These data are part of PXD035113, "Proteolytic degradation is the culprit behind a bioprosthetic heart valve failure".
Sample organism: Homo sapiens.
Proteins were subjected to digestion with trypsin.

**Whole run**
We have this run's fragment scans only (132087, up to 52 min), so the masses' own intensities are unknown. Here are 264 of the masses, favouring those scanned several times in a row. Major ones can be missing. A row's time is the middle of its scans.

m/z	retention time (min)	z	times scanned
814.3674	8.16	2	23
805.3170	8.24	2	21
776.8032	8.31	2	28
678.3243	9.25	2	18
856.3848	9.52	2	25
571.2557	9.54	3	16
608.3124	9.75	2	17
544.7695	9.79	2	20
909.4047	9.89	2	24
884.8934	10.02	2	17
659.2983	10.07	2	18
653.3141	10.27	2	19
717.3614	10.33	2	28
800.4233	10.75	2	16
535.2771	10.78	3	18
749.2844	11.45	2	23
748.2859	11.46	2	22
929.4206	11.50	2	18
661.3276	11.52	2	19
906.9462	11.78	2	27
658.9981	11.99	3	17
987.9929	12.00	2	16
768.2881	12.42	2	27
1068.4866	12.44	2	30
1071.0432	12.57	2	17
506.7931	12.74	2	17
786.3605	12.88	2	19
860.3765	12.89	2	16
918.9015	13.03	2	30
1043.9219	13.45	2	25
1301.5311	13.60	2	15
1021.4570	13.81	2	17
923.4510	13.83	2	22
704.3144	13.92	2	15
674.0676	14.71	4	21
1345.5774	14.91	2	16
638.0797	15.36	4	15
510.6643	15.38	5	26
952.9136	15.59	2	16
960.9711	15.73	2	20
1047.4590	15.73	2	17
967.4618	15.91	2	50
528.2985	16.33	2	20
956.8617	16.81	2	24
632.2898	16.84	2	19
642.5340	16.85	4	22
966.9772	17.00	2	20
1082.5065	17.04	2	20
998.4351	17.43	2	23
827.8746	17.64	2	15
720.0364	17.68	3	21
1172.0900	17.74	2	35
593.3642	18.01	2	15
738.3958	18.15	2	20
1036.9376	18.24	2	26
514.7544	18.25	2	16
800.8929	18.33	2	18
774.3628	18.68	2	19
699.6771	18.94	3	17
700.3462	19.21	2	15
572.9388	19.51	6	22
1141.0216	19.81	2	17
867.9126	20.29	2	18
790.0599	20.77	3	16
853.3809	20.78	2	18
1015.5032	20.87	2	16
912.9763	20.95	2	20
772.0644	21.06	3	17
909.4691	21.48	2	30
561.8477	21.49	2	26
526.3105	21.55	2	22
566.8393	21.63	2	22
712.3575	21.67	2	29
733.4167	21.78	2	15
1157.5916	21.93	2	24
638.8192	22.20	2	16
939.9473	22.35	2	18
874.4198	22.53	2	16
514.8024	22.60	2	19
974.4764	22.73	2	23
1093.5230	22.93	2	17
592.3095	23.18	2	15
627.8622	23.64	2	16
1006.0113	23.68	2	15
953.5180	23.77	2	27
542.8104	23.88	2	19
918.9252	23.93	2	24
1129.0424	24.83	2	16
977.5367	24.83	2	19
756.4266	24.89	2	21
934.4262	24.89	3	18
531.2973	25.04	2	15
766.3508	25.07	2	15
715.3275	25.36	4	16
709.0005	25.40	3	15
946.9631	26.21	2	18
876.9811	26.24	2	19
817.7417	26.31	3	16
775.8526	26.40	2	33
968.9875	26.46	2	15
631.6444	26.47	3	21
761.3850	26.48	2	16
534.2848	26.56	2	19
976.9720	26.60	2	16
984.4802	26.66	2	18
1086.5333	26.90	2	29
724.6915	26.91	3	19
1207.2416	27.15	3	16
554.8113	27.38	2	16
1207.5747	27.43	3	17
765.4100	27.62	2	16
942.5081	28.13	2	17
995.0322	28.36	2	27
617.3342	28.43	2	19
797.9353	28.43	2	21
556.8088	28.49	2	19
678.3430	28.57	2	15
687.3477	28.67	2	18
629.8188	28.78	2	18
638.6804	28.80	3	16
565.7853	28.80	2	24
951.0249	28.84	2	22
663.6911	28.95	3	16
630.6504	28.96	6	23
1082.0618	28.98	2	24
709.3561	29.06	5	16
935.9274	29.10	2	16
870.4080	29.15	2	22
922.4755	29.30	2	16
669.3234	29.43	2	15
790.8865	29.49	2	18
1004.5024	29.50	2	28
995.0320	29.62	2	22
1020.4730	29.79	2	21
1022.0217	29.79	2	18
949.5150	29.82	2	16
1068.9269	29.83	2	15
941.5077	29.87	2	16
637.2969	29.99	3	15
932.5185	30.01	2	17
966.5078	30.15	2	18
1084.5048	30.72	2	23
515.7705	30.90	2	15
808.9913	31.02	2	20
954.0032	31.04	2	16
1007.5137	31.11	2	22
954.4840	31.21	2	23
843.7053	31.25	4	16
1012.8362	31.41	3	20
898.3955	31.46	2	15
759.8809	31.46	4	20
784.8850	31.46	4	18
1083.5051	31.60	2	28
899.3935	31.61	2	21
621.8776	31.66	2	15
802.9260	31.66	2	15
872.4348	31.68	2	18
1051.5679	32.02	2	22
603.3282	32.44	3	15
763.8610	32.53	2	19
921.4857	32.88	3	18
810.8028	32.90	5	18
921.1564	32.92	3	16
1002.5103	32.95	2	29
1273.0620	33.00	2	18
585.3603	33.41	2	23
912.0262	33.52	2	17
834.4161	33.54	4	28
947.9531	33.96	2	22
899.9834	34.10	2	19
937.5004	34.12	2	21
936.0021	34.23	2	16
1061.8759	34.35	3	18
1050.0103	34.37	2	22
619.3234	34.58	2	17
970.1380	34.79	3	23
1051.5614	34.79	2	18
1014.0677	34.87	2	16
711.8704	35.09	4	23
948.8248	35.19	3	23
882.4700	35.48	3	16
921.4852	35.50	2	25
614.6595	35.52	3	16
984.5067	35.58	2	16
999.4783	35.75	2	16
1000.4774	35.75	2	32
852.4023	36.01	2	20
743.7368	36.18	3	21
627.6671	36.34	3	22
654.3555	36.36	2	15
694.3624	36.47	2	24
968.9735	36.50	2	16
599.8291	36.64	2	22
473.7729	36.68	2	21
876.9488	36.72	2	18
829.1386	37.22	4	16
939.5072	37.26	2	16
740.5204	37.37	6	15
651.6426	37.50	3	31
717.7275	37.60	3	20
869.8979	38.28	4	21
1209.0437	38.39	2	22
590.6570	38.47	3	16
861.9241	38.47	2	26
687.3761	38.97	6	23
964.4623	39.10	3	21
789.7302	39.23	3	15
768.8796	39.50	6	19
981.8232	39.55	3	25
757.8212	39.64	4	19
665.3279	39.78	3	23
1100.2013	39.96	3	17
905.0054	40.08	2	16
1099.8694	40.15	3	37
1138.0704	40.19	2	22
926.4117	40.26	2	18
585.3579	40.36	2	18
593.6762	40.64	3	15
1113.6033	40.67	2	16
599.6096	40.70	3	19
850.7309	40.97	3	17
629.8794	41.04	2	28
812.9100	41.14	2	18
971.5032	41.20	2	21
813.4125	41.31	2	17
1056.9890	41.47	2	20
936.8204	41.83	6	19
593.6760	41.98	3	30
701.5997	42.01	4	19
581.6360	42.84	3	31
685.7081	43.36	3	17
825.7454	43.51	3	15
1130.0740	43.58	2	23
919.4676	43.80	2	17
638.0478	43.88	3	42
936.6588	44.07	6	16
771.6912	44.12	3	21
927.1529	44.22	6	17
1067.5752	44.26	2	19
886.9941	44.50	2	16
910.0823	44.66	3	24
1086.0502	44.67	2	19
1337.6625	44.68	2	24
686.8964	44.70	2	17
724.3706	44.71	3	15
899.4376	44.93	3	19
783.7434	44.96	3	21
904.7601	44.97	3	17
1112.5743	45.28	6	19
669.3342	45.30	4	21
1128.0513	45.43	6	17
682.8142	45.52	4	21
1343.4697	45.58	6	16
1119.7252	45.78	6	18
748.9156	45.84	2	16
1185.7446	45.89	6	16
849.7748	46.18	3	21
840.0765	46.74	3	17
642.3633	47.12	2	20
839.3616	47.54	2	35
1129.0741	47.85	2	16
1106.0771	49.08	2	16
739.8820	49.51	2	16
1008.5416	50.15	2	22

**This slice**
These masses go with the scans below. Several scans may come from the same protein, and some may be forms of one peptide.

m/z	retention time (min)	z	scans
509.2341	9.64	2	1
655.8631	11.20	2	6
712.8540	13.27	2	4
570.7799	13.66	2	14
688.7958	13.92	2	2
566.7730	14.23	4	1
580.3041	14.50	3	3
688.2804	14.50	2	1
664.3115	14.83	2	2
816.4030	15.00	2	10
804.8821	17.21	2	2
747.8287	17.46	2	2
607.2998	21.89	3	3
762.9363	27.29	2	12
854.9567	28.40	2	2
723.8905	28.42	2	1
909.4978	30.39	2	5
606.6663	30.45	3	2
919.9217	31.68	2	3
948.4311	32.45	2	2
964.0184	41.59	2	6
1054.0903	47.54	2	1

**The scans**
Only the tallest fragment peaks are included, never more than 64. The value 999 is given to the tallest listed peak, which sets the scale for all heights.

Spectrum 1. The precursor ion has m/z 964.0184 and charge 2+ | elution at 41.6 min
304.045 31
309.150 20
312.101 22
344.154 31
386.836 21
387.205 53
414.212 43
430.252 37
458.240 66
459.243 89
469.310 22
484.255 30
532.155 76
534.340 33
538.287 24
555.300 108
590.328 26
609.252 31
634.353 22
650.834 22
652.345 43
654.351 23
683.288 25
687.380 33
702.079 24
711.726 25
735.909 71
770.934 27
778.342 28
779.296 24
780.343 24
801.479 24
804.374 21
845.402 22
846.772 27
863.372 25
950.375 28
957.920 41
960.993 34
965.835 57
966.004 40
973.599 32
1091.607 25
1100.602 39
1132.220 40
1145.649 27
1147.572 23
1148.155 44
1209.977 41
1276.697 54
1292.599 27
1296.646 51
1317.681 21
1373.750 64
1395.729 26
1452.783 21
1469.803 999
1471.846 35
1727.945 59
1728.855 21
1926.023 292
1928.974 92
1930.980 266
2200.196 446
Ion assignments: 534.340 -> y4, 1091.607 -> y9, 1469.803 -> y13, 770.934 -> y14++, 387.205 -> b3, 458.240 -> b4, 555.300 -> b5, 652.345 -> b6, 1452.783 -> y13-NH3
Peptide matches: {"VTWAPPPSIDLTN[Deamidated]FLVR": 0.55, "none of these": 0.45}
From: Fibronectin (FN1, P02751), if the peptide is right

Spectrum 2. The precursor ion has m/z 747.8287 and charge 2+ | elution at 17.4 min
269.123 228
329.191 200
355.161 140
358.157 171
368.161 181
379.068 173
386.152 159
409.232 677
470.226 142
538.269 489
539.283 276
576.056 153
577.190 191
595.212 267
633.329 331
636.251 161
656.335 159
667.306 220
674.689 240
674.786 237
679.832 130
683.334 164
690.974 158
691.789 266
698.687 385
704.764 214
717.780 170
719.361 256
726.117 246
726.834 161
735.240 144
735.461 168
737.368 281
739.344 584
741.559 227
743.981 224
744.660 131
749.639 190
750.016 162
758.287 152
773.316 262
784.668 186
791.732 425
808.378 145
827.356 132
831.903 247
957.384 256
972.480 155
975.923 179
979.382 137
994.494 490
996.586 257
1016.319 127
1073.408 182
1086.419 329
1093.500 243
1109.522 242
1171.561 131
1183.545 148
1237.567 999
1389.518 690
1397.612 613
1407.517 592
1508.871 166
Ion assignments: 409.232 -> y3, 538.269 -> y4, 737.368 -> y6, 994.494 -> y8, 1109.522 -> y9, 1237.567 -> y10, 1397.612 -> y11, 386.152 -> b3, 758.287 -> b6, 957.384 -> b8, 1086.419 -> b9, 719.361 -> y6-H2O, 358.157 -> a3, 355.161 -> internal QEP
Peptide matches: {"PC[Carbamidomethyl]QDWAAQEPHR": 0.99}
From: Plasminogen (PLG, P00747)

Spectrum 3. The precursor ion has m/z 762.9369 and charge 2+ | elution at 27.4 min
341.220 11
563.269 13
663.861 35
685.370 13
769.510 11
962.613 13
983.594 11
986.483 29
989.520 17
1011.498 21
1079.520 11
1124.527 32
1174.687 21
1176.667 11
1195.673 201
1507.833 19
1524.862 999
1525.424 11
Ion assignments: no ion series assigned
Peptide matches: unassigned

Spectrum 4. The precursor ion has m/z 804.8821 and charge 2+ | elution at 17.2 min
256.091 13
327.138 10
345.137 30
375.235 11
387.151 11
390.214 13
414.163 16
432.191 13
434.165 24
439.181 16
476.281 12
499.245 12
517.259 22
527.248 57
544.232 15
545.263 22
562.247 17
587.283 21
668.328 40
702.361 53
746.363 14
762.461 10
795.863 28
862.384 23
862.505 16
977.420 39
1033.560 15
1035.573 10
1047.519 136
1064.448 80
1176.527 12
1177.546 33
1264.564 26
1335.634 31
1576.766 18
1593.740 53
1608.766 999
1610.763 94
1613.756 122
Ion assignments: 1047.519 -> y10, 1335.634 -> y12, 668.328 -> y12++, 562.247 -> b4, 432.191 -> b7++, 544.232 -> b4-H2O, 1608.766 -> p
Peptide matches: {"C[Carbamidomethyl]IC[Carbamidomethyl]KPGFQLASDGR": 0.60, "none of these": 0.40}
From: Fibrillin-1 (FBN1, P35555), if the peptide is right
Likely co-fragmented peptide: GSEASLSDC[Carbamidomethyl]PSGAWGK, 2+, precursor 804.85. Ions: 345.137 -> b4, 390.214 -> y3, 862.384 -> y8, 1064.448 -> y10, 1264.564 -> y12

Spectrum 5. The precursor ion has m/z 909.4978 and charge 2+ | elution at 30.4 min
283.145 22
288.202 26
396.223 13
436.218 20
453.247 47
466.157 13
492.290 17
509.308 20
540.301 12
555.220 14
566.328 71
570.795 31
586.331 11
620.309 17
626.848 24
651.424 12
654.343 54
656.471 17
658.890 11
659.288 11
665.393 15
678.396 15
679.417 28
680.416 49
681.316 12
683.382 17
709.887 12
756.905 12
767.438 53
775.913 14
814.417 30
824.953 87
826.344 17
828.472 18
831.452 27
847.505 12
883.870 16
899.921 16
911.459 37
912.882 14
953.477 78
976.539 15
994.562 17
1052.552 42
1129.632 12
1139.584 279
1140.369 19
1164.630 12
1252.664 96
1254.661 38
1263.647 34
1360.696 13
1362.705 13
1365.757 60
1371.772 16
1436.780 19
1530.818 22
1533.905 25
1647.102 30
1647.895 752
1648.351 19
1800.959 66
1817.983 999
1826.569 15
Ion assignments: 288.202 -> y2, 654.343 -> y5, 953.477 -> y8, 1052.552 -> y9, 1139.584 -> y10, 1252.664 -> y11, 626.848 -> y11++, 1365.757 -> y12, 683.382 -> y12++, 1436.780 -> y13, 775.913 -> y14++, 1647.895 -> y15, 453.247 -> b5, 566.328 -> b6, 679.417 -> b7, 994.562 -> b10, 1530.818 -> b15, 709.887 -> y13-H2O++, 436.218 -> b5-NH3, 847.505 -> b9-H2O, 976.539 -> b10-H2O, 756.905 -> b15-H2O++, 651.424 -> a7, 1817.983 -> p, 396.223 -> internal IPNA, 509.308 -> internal PNAII
Peptide matches: {"GIPNAIISVEGINHDIR": 0.99}
From: Inactive carboxypeptidase-like protein X2 (CPXM2, Q8N436)

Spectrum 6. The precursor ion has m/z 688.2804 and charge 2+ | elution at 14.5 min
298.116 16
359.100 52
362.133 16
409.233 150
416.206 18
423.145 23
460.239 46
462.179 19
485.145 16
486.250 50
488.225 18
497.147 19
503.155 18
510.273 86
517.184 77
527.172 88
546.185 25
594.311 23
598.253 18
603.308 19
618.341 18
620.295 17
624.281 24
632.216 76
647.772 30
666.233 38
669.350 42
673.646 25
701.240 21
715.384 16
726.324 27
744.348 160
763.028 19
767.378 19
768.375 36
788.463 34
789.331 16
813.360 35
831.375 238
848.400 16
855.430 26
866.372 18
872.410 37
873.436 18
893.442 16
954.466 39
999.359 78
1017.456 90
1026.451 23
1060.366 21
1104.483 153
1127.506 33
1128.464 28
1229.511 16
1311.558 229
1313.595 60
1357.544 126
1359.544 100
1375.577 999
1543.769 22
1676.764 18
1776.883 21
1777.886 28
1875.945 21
Ion assignments: 409.233 -> y3, 510.273 -> y4, 744.348 -> y6, 831.375 -> y7, 1017.456 -> y8, 1104.483 -> y9, 359.100 -> b3, 632.216 -> b5, 726.324 -> y6-H2O, 767.378 -> y7-CH4SO, 813.360 -> y7-H2O, 527.172 -> b4-H2O, 701.240 -> b6-H2O
Peptide matches: {"C[Pyro-carbamidomethyl]QSWSSM[Oxidation]TPHR": 0.75, "none of these": 0.25}
From: Plasminogen (PLG, P00747) (or a close relative), if the peptide is right

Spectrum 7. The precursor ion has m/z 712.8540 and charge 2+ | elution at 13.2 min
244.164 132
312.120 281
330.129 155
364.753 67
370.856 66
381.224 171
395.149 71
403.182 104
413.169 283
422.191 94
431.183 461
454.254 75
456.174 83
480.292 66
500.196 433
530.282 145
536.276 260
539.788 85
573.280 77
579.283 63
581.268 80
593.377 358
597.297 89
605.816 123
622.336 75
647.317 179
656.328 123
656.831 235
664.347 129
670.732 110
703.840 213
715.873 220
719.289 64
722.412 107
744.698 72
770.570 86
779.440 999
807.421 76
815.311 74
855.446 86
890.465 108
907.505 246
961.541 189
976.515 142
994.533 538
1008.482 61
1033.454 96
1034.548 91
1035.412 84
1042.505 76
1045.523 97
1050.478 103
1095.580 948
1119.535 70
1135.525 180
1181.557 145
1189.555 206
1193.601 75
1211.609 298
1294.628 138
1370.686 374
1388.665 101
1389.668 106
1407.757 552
Ion assignments: 244.164 -> y2, 381.224 -> y3, 480.292 -> y4, 593.377 -> y5, 722.412 -> y6, 779.440 -> y7, 907.505 -> y8, 454.254 -> y8++, 994.533 -> y9, 1095.580 -> y10, 656.328 -> y12++, 330.129 -> b3, 431.183 -> b4, 1181.557 -> b11, 890.465 -> y8-NH3, 976.515 -> y9-H2O, 597.297 -> y11-NH3++, 1294.628 -> y12-NH3, 647.317 -> y12-H2O++, 312.120 -> b3-H2O, 413.169 -> b4-H2O, 500.196 -> b5-H2O, 815.311 -> b8-NH3, 403.182 -> a4, 703.840 -> p-H2O++
Peptide matches: {"[Acetyl]-ATDTSQGELVHPK": 0.99}
From: Heterochromatin protein 1-binding protein 3 (HP1BP3, Q5SSJ5)

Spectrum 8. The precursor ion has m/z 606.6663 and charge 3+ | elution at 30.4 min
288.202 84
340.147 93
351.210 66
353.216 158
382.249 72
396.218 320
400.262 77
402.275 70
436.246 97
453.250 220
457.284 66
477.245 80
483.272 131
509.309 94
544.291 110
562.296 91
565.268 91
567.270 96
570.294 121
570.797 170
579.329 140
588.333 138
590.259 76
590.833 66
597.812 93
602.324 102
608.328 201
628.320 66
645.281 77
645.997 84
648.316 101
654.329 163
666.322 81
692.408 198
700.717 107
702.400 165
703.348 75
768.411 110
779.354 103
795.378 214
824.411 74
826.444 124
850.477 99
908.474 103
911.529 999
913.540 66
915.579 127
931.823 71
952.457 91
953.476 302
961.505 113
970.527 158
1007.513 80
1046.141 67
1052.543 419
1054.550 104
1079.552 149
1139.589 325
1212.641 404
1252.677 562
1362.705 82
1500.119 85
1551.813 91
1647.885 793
The same neutral mass as scan 5, in a different charge state and at about the same time. Shared peaks include scan 5's b5, y2, y5, y8, y9, y10, y11 and y15.
Ion assignments: 288.202 -> y2, 654.329 -> y5, 953.476 -> y8, 477.245 -> y8++, 1052.543 -> y9, 1139.589 -> y10, 570.294 -> y10++, 1252.677 -> y11, 1647.885 -> y15, 453.250 -> b5, 509.309 -> internal PNAII, 570.797 -> y10++ M+1
Peptide matches: {"GIPNAIISVEGINHDIR": 0.99}
From: Inactive carboxypeptidase-like protein X2 (CPXM2, Q8N436)

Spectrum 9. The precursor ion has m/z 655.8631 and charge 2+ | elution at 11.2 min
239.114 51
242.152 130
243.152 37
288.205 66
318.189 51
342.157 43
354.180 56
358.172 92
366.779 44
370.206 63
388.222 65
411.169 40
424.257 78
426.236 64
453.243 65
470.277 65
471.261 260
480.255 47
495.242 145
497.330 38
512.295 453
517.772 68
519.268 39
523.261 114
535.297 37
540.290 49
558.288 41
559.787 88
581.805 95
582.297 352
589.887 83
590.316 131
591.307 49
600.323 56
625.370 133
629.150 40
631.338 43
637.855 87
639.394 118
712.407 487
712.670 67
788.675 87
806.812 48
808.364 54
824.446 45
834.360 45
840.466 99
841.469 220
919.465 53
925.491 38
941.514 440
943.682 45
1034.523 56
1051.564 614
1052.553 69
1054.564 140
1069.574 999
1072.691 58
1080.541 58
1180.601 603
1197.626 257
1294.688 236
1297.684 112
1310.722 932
Ion assignments: 288.205 -> y2, 512.295 -> y4, 625.370 -> y5, 712.407 -> y6, 840.466 -> y7, 941.514 -> y8, 1069.574 -> y9, 535.297 -> y9++, 1197.626 -> y10, 242.152 -> b2, 370.206 -> b3, 471.261 -> b4, 1051.564 -> y9-H2O, 1052.553 -> y9-NH3, 1180.601 -> y10-NH3, 590.316 -> y10-H2O++, 453.243 -> b4-H2O, 582.297 -> b5-NH3, 919.465 -> b8-NH3, 1310.722 -> p, 358.172 -> internal QQT
Peptide matches: {"LQQTQSLHSLR": 0.99}
From: DNA fragmentation factor subunit alpha (DFFA, O00273)

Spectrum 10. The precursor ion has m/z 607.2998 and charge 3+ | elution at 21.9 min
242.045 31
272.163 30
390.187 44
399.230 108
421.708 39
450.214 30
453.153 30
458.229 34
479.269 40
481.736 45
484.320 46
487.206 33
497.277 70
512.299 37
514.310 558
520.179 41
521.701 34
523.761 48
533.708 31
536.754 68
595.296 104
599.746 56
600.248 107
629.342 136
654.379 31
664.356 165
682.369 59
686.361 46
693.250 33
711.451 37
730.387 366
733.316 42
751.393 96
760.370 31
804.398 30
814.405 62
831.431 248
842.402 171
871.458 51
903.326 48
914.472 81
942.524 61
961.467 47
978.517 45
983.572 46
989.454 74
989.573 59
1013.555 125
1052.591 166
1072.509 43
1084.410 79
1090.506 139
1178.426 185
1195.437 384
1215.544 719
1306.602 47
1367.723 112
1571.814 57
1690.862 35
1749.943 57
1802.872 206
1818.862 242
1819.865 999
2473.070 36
Ion assignments: 514.310 -> y4, 629.342 -> y5, 730.387 -> y6, 831.431 -> y7, 978.517 -> y8, 1690.862 -> y13, 399.230 -> b3, 682.369 -> b5, 842.402 -> b6, 421.708 -> b6++, 989.454 -> b7, 1090.506 -> b8, 1306.602 -> b10, 497.277 -> y4-NH3, 814.405 -> y7-NH3, 961.467 -> y8-NH3, 479.269 -> b4-NH3, 664.356 -> b5-H2O, 1072.509 -> b8-H2O, 536.754 -> b8-H2O++, 654.379 -> a5
Peptide matches: {"ELRPWC[Carbamidomethyl]FTTDPNKR": 0.99}
From: Plasminogen (PLG, P00747)
Likely co-fragmented peptide: TVAAC[Carbamidomethyl]NLPIVR, 2+, precursor 607.34. Ions: 272.163 -> b3, 711.451 -> y6, 942.524 -> y8, 1013.555 -> y9

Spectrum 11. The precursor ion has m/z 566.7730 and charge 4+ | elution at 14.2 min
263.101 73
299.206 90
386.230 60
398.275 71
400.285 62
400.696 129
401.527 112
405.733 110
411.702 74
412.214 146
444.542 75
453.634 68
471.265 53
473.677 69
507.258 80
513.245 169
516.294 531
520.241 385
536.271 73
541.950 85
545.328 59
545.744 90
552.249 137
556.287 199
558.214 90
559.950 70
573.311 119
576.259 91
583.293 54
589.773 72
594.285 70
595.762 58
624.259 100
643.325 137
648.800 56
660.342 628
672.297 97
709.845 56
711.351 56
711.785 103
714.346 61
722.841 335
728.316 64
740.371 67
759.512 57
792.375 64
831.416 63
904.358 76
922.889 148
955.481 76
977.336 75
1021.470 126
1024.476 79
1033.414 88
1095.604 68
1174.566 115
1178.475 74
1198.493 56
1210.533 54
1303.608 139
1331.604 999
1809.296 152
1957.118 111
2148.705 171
Ion assignments: 516.294 -> y4, 573.311 -> y5, 660.342 -> y6, 299.206 -> b3, 398.275 -> b4, 401.527 -> b10+++, 1331.604 -> b11, 444.542 -> b11+++, 722.841 -> b12++, 556.287 -> y5-NH3, 643.325 -> y6-NH3, 1021.470 -> b9-H2O, 714.346 -> b12-NH3++, 922.889 -> b16-H2O++, 1303.608 -> a11
Peptide matches: {"IGKVDC[Carbamidomethyl]TQHYELC[Carbamidomethyl]SGNQVR": 0.90}
From: Thioredoxin domain-containing protein 5 (TXNDC5, Q8NBS9)

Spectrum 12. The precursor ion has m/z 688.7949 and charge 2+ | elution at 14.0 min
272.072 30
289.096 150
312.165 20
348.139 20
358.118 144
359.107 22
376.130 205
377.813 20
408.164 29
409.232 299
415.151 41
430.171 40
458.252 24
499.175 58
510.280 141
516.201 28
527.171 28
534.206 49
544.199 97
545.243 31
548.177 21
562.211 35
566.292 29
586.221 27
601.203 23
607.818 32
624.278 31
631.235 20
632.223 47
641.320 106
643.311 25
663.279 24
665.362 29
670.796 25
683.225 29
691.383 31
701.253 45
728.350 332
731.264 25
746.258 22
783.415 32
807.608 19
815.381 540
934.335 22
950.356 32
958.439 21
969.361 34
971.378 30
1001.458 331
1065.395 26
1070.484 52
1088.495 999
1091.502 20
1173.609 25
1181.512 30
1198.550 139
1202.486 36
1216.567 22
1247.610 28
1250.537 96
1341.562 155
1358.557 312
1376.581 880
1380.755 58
Ion assignments: 409.232 -> y3, 510.280 -> y4, 641.320 -> y5, 728.350 -> y6, 815.381 -> y7, 1001.458 -> y8, 1088.495 -> y9, 1216.567 -> y10, 289.096 -> b2, 376.130 -> b3, 562.211 -> b4, 1065.395 -> b9, 1202.486 -> b10, 1070.484 -> y9-H2O, 1198.550 -> y10-H2O, 272.072 -> b2-NH3, 358.118 -> b3-H2O, 359.107 -> b3-NH3, 544.199 -> b4-H2O, 631.235 -> b5-H2O, 632.223 -> b5-NH3, 950.356 -> b8-H2O, 348.139 -> a3, 1376.581 -> p
Peptide matches: {"C[Carbamidomethyl]QSWSSMTPHR": 0.99}
From: Plasminogen (PLG, P00747) (or a close relative)

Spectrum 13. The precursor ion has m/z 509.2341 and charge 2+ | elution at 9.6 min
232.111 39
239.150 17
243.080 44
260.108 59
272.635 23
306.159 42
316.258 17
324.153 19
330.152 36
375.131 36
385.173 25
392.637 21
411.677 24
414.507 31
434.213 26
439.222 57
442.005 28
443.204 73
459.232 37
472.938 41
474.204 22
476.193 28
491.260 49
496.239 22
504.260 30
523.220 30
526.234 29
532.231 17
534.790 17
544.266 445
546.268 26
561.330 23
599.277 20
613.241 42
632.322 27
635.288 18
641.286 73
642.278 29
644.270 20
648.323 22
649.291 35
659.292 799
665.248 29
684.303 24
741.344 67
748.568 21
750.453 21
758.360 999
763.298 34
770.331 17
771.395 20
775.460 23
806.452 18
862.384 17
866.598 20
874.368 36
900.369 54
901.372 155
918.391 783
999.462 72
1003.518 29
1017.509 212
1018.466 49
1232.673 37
Ion assignments: 306.159 -> y2, 544.266 -> y4, 272.635 -> y4++, 659.292 -> y5, 330.152 -> y5++, 758.360 -> y6, 918.391 -> y7, 260.108 -> b2, 474.204 -> b4, 641.286 -> y5-H2O, 901.372 -> y7-NH3, 232.111 -> a2, 375.131 -> internal C[Carbamidomethyl]VD
Peptide matches: {"VC[Carbamidomethyl]VDTHMR": 0.99}
From: Fibrillin-1 (FBN1, P35555) (or a close relative)

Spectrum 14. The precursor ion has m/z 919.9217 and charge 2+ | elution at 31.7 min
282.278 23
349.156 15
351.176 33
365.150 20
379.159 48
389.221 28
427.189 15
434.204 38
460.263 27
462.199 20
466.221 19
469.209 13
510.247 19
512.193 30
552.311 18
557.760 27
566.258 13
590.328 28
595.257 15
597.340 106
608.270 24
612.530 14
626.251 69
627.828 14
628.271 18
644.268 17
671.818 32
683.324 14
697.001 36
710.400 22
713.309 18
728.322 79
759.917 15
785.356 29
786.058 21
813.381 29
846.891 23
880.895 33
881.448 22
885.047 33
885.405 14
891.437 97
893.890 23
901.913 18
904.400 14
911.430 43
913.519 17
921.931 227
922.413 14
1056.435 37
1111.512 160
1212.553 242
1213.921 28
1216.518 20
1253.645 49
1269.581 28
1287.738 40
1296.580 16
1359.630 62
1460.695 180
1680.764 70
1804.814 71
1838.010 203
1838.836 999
Ion assignments: 460.263 -> y3, 891.437 -> y6, 1111.512 -> y8, 1212.553 -> y9, 1359.630 -> y10, 1460.695 -> y11, 1680.764 -> y13, 379.159 -> b4, 728.322 -> b7, 785.356 -> b8, 671.818 -> y10-NH3++, 462.199 -> b5-H2O, 1838.836 -> p, 469.209 -> internal GYTF
Peptide matches: {"ASGYTFTGYYMHWVR": 0.99}
From: Immunoglobulin heavy variable 1-2 (IGHV1-2, P23083)

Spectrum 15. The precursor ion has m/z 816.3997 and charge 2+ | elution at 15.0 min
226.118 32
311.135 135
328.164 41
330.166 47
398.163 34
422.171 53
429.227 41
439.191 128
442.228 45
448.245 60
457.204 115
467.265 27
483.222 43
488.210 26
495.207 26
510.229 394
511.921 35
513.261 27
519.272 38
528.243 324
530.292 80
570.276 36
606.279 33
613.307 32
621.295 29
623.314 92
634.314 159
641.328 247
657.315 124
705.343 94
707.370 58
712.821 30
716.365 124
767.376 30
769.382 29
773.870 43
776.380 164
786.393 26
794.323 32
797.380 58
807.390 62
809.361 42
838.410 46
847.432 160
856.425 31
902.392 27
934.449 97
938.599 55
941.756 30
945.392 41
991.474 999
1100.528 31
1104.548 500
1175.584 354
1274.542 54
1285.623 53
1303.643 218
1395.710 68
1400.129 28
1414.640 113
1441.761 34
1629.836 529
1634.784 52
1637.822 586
Ion assignments: 448.245 -> y4, 519.272 -> y5, 634.314 -> y6, 705.343 -> y7, 776.380 -> y8, 847.432 -> y9, 934.449 -> y10, 991.474 -> y11, 1104.548 -> y12, 1175.584 -> y13, 1303.643 -> y14, 716.365 -> y15++, 457.204 -> b4, 528.243 -> b5, 641.328 -> b6, 856.425 -> b9, 1285.623 -> b14, 1414.640 -> b15, 330.166 -> y3-NH3, 311.135 -> b3-H2O, 439.191 -> b4-H2O, 510.229 -> b5-H2O, 623.314 -> b6-H2O, 767.376 -> b8-H2O, 838.410 -> b9-H2O, 807.390 -> p-H2O++, 328.164 -> internal AQQ
Peptide matches: {"EAQQALGSAAADATEAK": 0.99}
From: Laminin subunit gamma-1 (LAMC1, P11047)

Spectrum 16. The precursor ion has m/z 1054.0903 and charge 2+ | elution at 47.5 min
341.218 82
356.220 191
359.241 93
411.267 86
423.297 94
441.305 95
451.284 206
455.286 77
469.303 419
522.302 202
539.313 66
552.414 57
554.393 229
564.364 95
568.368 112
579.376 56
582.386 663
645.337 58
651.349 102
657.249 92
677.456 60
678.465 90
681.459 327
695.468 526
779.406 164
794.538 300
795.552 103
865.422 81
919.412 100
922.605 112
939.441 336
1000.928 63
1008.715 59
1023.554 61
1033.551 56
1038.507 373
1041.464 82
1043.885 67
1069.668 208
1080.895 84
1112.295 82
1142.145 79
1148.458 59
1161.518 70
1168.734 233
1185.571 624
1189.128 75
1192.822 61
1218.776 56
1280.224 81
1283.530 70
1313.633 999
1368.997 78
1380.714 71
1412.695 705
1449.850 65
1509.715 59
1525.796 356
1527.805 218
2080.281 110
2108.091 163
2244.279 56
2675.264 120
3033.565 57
Ion assignments: 359.241 -> y3, 522.302 -> y4, 651.349 -> y5, 779.406 -> y6, 939.441 -> y7, 1038.507 -> y8, 1185.571 -> y9, 1313.633 -> y10, 1412.695 -> y11, 1525.796 -> y12, 356.220 -> b3, 469.303 -> b4, 582.386 -> b5, 695.468 -> b6, 794.538 -> b7, 922.605 -> b8, 1069.668 -> b9, 1168.734 -> b10, 451.284 -> b4-H2O, 677.456 -> b6-H2O, 441.305 -> a4, 554.393 -> a5, 341.218 -> internal LVQ
Peptide matches: {"ELLLLLVQFVC[Carbamidomethyl]QEYLAR": 0.90}
From: Inactive carboxypeptidase-like protein X2 (CPXM2, Q8N436)

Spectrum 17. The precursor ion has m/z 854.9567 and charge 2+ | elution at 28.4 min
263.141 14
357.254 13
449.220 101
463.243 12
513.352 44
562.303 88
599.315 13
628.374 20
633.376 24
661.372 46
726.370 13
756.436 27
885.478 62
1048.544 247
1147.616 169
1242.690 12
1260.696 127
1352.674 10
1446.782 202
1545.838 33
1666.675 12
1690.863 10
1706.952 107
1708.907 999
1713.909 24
Ion assignments: 357.254 -> y3, 513.352 -> y4, 628.374 -> y5, 756.436 -> y6, 885.478 -> y7, 1048.544 -> y8, 1147.616 -> y9, 1260.696 -> y10, 1446.782 -> y11, 1545.838 -> y12, 263.141 -> b2, 449.220 -> b3, 562.303 -> b4, 661.372 -> b5, 1352.674 -> b10, 1242.690 -> y10-H2O, 633.376 -> a5, 1708.907 -> p
Peptide matches: {"YVWLVYEQDRPLK": 0.99}
From: Phosphatidylethanolamine-binding protein 1 (PEBP1, P30086)

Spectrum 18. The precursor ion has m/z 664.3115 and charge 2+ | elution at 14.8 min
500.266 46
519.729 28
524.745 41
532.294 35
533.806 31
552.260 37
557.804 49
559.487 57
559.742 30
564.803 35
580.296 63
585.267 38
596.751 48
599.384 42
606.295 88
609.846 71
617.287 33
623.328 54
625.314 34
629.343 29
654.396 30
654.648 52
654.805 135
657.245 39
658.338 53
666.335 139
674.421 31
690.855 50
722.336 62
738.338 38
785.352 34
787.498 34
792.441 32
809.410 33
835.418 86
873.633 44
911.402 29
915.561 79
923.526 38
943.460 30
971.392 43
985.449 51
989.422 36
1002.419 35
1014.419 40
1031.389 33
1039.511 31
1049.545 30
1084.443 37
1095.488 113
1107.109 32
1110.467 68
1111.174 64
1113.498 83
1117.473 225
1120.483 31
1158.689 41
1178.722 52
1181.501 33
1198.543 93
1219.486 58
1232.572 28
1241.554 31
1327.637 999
Ion assignments: 606.295 -> y5, 1117.473 -> y9, 585.267 -> b5, 722.336 -> b6, 835.418 -> b7, 1110.467 -> b9, 1181.501 -> b10
Peptide matches: {"PIMENHIC[Carbamidomethyl]DAK": 0.70, "none of these": 0.30}
From: Tryptase beta-2 (TPSB2, P20231) (or a close relative), if the peptide is right

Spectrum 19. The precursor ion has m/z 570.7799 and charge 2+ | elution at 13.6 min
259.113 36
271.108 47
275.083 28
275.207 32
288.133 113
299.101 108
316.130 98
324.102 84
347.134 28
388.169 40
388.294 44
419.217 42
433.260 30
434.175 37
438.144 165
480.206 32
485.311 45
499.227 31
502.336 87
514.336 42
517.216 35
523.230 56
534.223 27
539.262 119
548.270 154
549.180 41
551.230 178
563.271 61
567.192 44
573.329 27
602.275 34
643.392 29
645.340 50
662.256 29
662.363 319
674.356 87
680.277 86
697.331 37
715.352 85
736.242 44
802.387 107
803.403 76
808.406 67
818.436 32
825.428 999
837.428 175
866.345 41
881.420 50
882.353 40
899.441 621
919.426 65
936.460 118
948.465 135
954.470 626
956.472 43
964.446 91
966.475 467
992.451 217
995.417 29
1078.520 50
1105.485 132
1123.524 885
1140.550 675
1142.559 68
Ion assignments: 275.207 -> y2, 388.294 -> y3, 502.336 -> y4, 662.363 -> y5, 825.428 -> y6, 954.470 -> y7, 316.130 -> b2, 866.345 -> b6, 485.311 -> y4-NH3, 645.340 -> y5-NH3, 808.406 -> y6-NH3, 936.460 -> y7-H2O, 736.242 -> b5-NH3, 288.133 -> a2, 1140.550 -> p, 438.144 -> internal YC[Carbamidomethyl]N, 551.230 -> internal YC[Carbamidomethyl]NL
Peptide matches: {"WEYC[Carbamidomethyl]NLKK": 0.99}
From: Plasminogen (PLG, P00747)

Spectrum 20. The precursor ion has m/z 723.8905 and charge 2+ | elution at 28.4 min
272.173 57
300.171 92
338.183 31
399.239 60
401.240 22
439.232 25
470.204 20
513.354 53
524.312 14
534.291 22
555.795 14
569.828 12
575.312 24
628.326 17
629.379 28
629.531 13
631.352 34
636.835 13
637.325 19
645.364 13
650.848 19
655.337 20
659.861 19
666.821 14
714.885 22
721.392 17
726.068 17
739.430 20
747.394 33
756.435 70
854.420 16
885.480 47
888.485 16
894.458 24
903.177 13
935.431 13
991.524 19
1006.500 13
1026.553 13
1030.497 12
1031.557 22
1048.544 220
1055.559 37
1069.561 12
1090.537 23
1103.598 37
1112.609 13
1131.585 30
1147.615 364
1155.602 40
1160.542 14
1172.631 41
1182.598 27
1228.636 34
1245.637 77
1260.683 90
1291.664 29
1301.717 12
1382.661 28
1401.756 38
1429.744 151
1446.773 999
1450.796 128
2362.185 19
Relative to scan 17, the neutral mass is about 262.13 Da lighter. Recurring here: scan 17's y4, y6, y7, y8, y9 and y10. Moved by the same mass: that scan's b4 to 300.171 (b2 here), b5 to 399.239 (b3 here), b10 to 1090.537 (b8 here).
Ion assignments: 513.354 -> y4, 756.435 -> y6, 885.480 -> y7, 1048.544 -> y8, 1147.615 -> y9, 1260.683 -> y10, 300.171 -> b2, 399.239 -> b3, 1090.537 -> b8, 650.848 -> b10++, 272.173 -> a2, 714.885 -> p-H2O++, 1446.773 -> p
Peptide matches: {"WLVYEQDRPLK": 0.99}
From: Phosphatidylethanolamine-binding protein 1 (PEBP1, P30086)

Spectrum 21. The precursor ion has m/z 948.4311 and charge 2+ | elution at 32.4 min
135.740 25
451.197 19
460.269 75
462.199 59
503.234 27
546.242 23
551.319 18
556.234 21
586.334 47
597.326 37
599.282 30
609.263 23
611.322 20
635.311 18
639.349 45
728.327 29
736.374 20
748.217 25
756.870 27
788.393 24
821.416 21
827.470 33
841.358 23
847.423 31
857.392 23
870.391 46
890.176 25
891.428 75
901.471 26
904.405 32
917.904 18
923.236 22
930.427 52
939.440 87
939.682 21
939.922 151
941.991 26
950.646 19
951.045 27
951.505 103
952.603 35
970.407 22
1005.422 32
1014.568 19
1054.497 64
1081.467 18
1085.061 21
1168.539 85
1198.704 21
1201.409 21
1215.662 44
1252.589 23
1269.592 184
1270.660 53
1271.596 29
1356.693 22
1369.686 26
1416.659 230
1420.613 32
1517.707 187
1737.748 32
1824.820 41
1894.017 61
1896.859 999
Ion assignments: no ion series assigned
Peptide matches: unassigned

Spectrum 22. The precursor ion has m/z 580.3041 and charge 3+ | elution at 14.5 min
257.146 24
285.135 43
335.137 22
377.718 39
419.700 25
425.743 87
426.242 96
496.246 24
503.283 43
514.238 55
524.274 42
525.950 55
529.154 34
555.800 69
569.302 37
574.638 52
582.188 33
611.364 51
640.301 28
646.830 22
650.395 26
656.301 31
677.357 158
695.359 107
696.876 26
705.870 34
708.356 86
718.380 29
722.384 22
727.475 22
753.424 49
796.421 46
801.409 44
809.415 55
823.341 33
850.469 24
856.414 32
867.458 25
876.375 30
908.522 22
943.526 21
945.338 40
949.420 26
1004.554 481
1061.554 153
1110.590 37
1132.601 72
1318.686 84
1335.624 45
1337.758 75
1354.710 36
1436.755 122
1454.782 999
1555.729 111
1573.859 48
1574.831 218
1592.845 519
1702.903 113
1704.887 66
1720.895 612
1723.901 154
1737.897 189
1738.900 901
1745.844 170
Ion assignments: 650.395 -> y5, 1110.590 -> y9, 555.800 -> y9++, 677.357 -> y11++, 1454.782 -> y12, 796.421 -> y13++, 285.135 -> b2, 867.458 -> y7-NH3, 1436.755 -> y12-H2O, 1574.831 -> y13-NH3, 708.356 -> b6-H2O, 419.700 -> b7-NH3++, 574.638 -> p-NH3+++, 1738.900 -> p
Peptide matches: {"FHTSRPESFAIYKR": 0.90}
From: Laminin subunit gamma-1 (LAMC1, P11047) (or a close relative)

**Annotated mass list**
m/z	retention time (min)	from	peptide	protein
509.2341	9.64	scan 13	VC[Carbamidomethyl]VDTHMR	FBN1 (or a close relative)
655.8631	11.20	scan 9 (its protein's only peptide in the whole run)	LQQTQSLHSLR	DFFA (rests on one peptide)
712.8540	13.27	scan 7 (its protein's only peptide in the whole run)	[Acetyl]-ATDTSQGELVHPK	HP1BP3 (rests on one peptide)
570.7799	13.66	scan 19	WEYC[Carbamidomethyl]NLKK	PLG
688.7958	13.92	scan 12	C[Carbamidomethyl]QSWSSMTPHR	PLG (or a close relative)
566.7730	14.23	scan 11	IGKVDC[Carbamidomethyl]TQHYELC[Carbamidomethyl]SGNQVR	TXNDC5
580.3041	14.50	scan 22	FHTSRPESFAIYKR	LAMC1 (or a close relative)
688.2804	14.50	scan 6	C[Pyro-carbamidomethyl]QSWSSM[Oxidation]TPHR (uncertain)	PLG (or a close relative), if the peptide is right
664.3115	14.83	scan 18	PIMENHIC[Carbamidomethyl]DAK (uncertain)	TPSB2 (or a close relative), if the peptide is right
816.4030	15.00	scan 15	EAQQALGSAAADATEAK	LAMC1
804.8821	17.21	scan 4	C[Carbamidomethyl]IC[Carbamidomethyl]KPGFQLASDGR (uncertain)	FBN1, if the peptide is right
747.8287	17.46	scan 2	PC[Carbamidomethyl]QDWAAQEPHR	PLG
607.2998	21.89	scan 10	ELRPWC[Carbamidomethyl]FTTDPNKR	PLG
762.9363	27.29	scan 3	not assigned	-
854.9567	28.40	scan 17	YVWLVYEQDRPLK	PEBP1
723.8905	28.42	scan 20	WLVYEQDRPLK	PEBP1
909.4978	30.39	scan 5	GIPNAIISVEGINHDIR	CPXM2
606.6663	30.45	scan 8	GIPNAIISVEGINHDIR	CPXM2
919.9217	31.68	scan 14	ASGYTFTGYYMHWVR	IGHV1-2
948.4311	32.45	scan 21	not assigned	-
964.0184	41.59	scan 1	VTWAPPPSIDLTN[Deamidated]FLVR (uncertain)	FN1, if the peptide is right
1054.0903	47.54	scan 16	ELLLLLVQFVC[Carbamidomethyl]QEYLAR	CPXM2

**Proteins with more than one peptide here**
- Scans 2, 10, 12 and 19: 4 peptides of Plasminogen (PLG, P00747). These scans cover residues 240-253, 398-408, 446-453 and 501-512 of its 810 residues. 1 of the peptides could also come from a close relative. Scan 6 may belong here too.
- Scans 5, 8 and 16: 2 peptides of Inactive carboxypeptidase-like protein X2 (CPXM2, Q8N436). These scans cover residues 387-403 and 655-671 of its 756 residues.
- Scans 15 and 22: 2 peptides of Laminin subunit gamma-1 (LAMC1, P11047). These scans cover residues 152-165 and 1407-1423 of its 1609 residues. 1 of the peptides could also come from a close relative.
- Scans 17 and 20: 2 peptides of Phosphatidylethanolamine-binding protein 1 (PEBP1, P30086). These scans cover residues 120-132 of its 187 residues.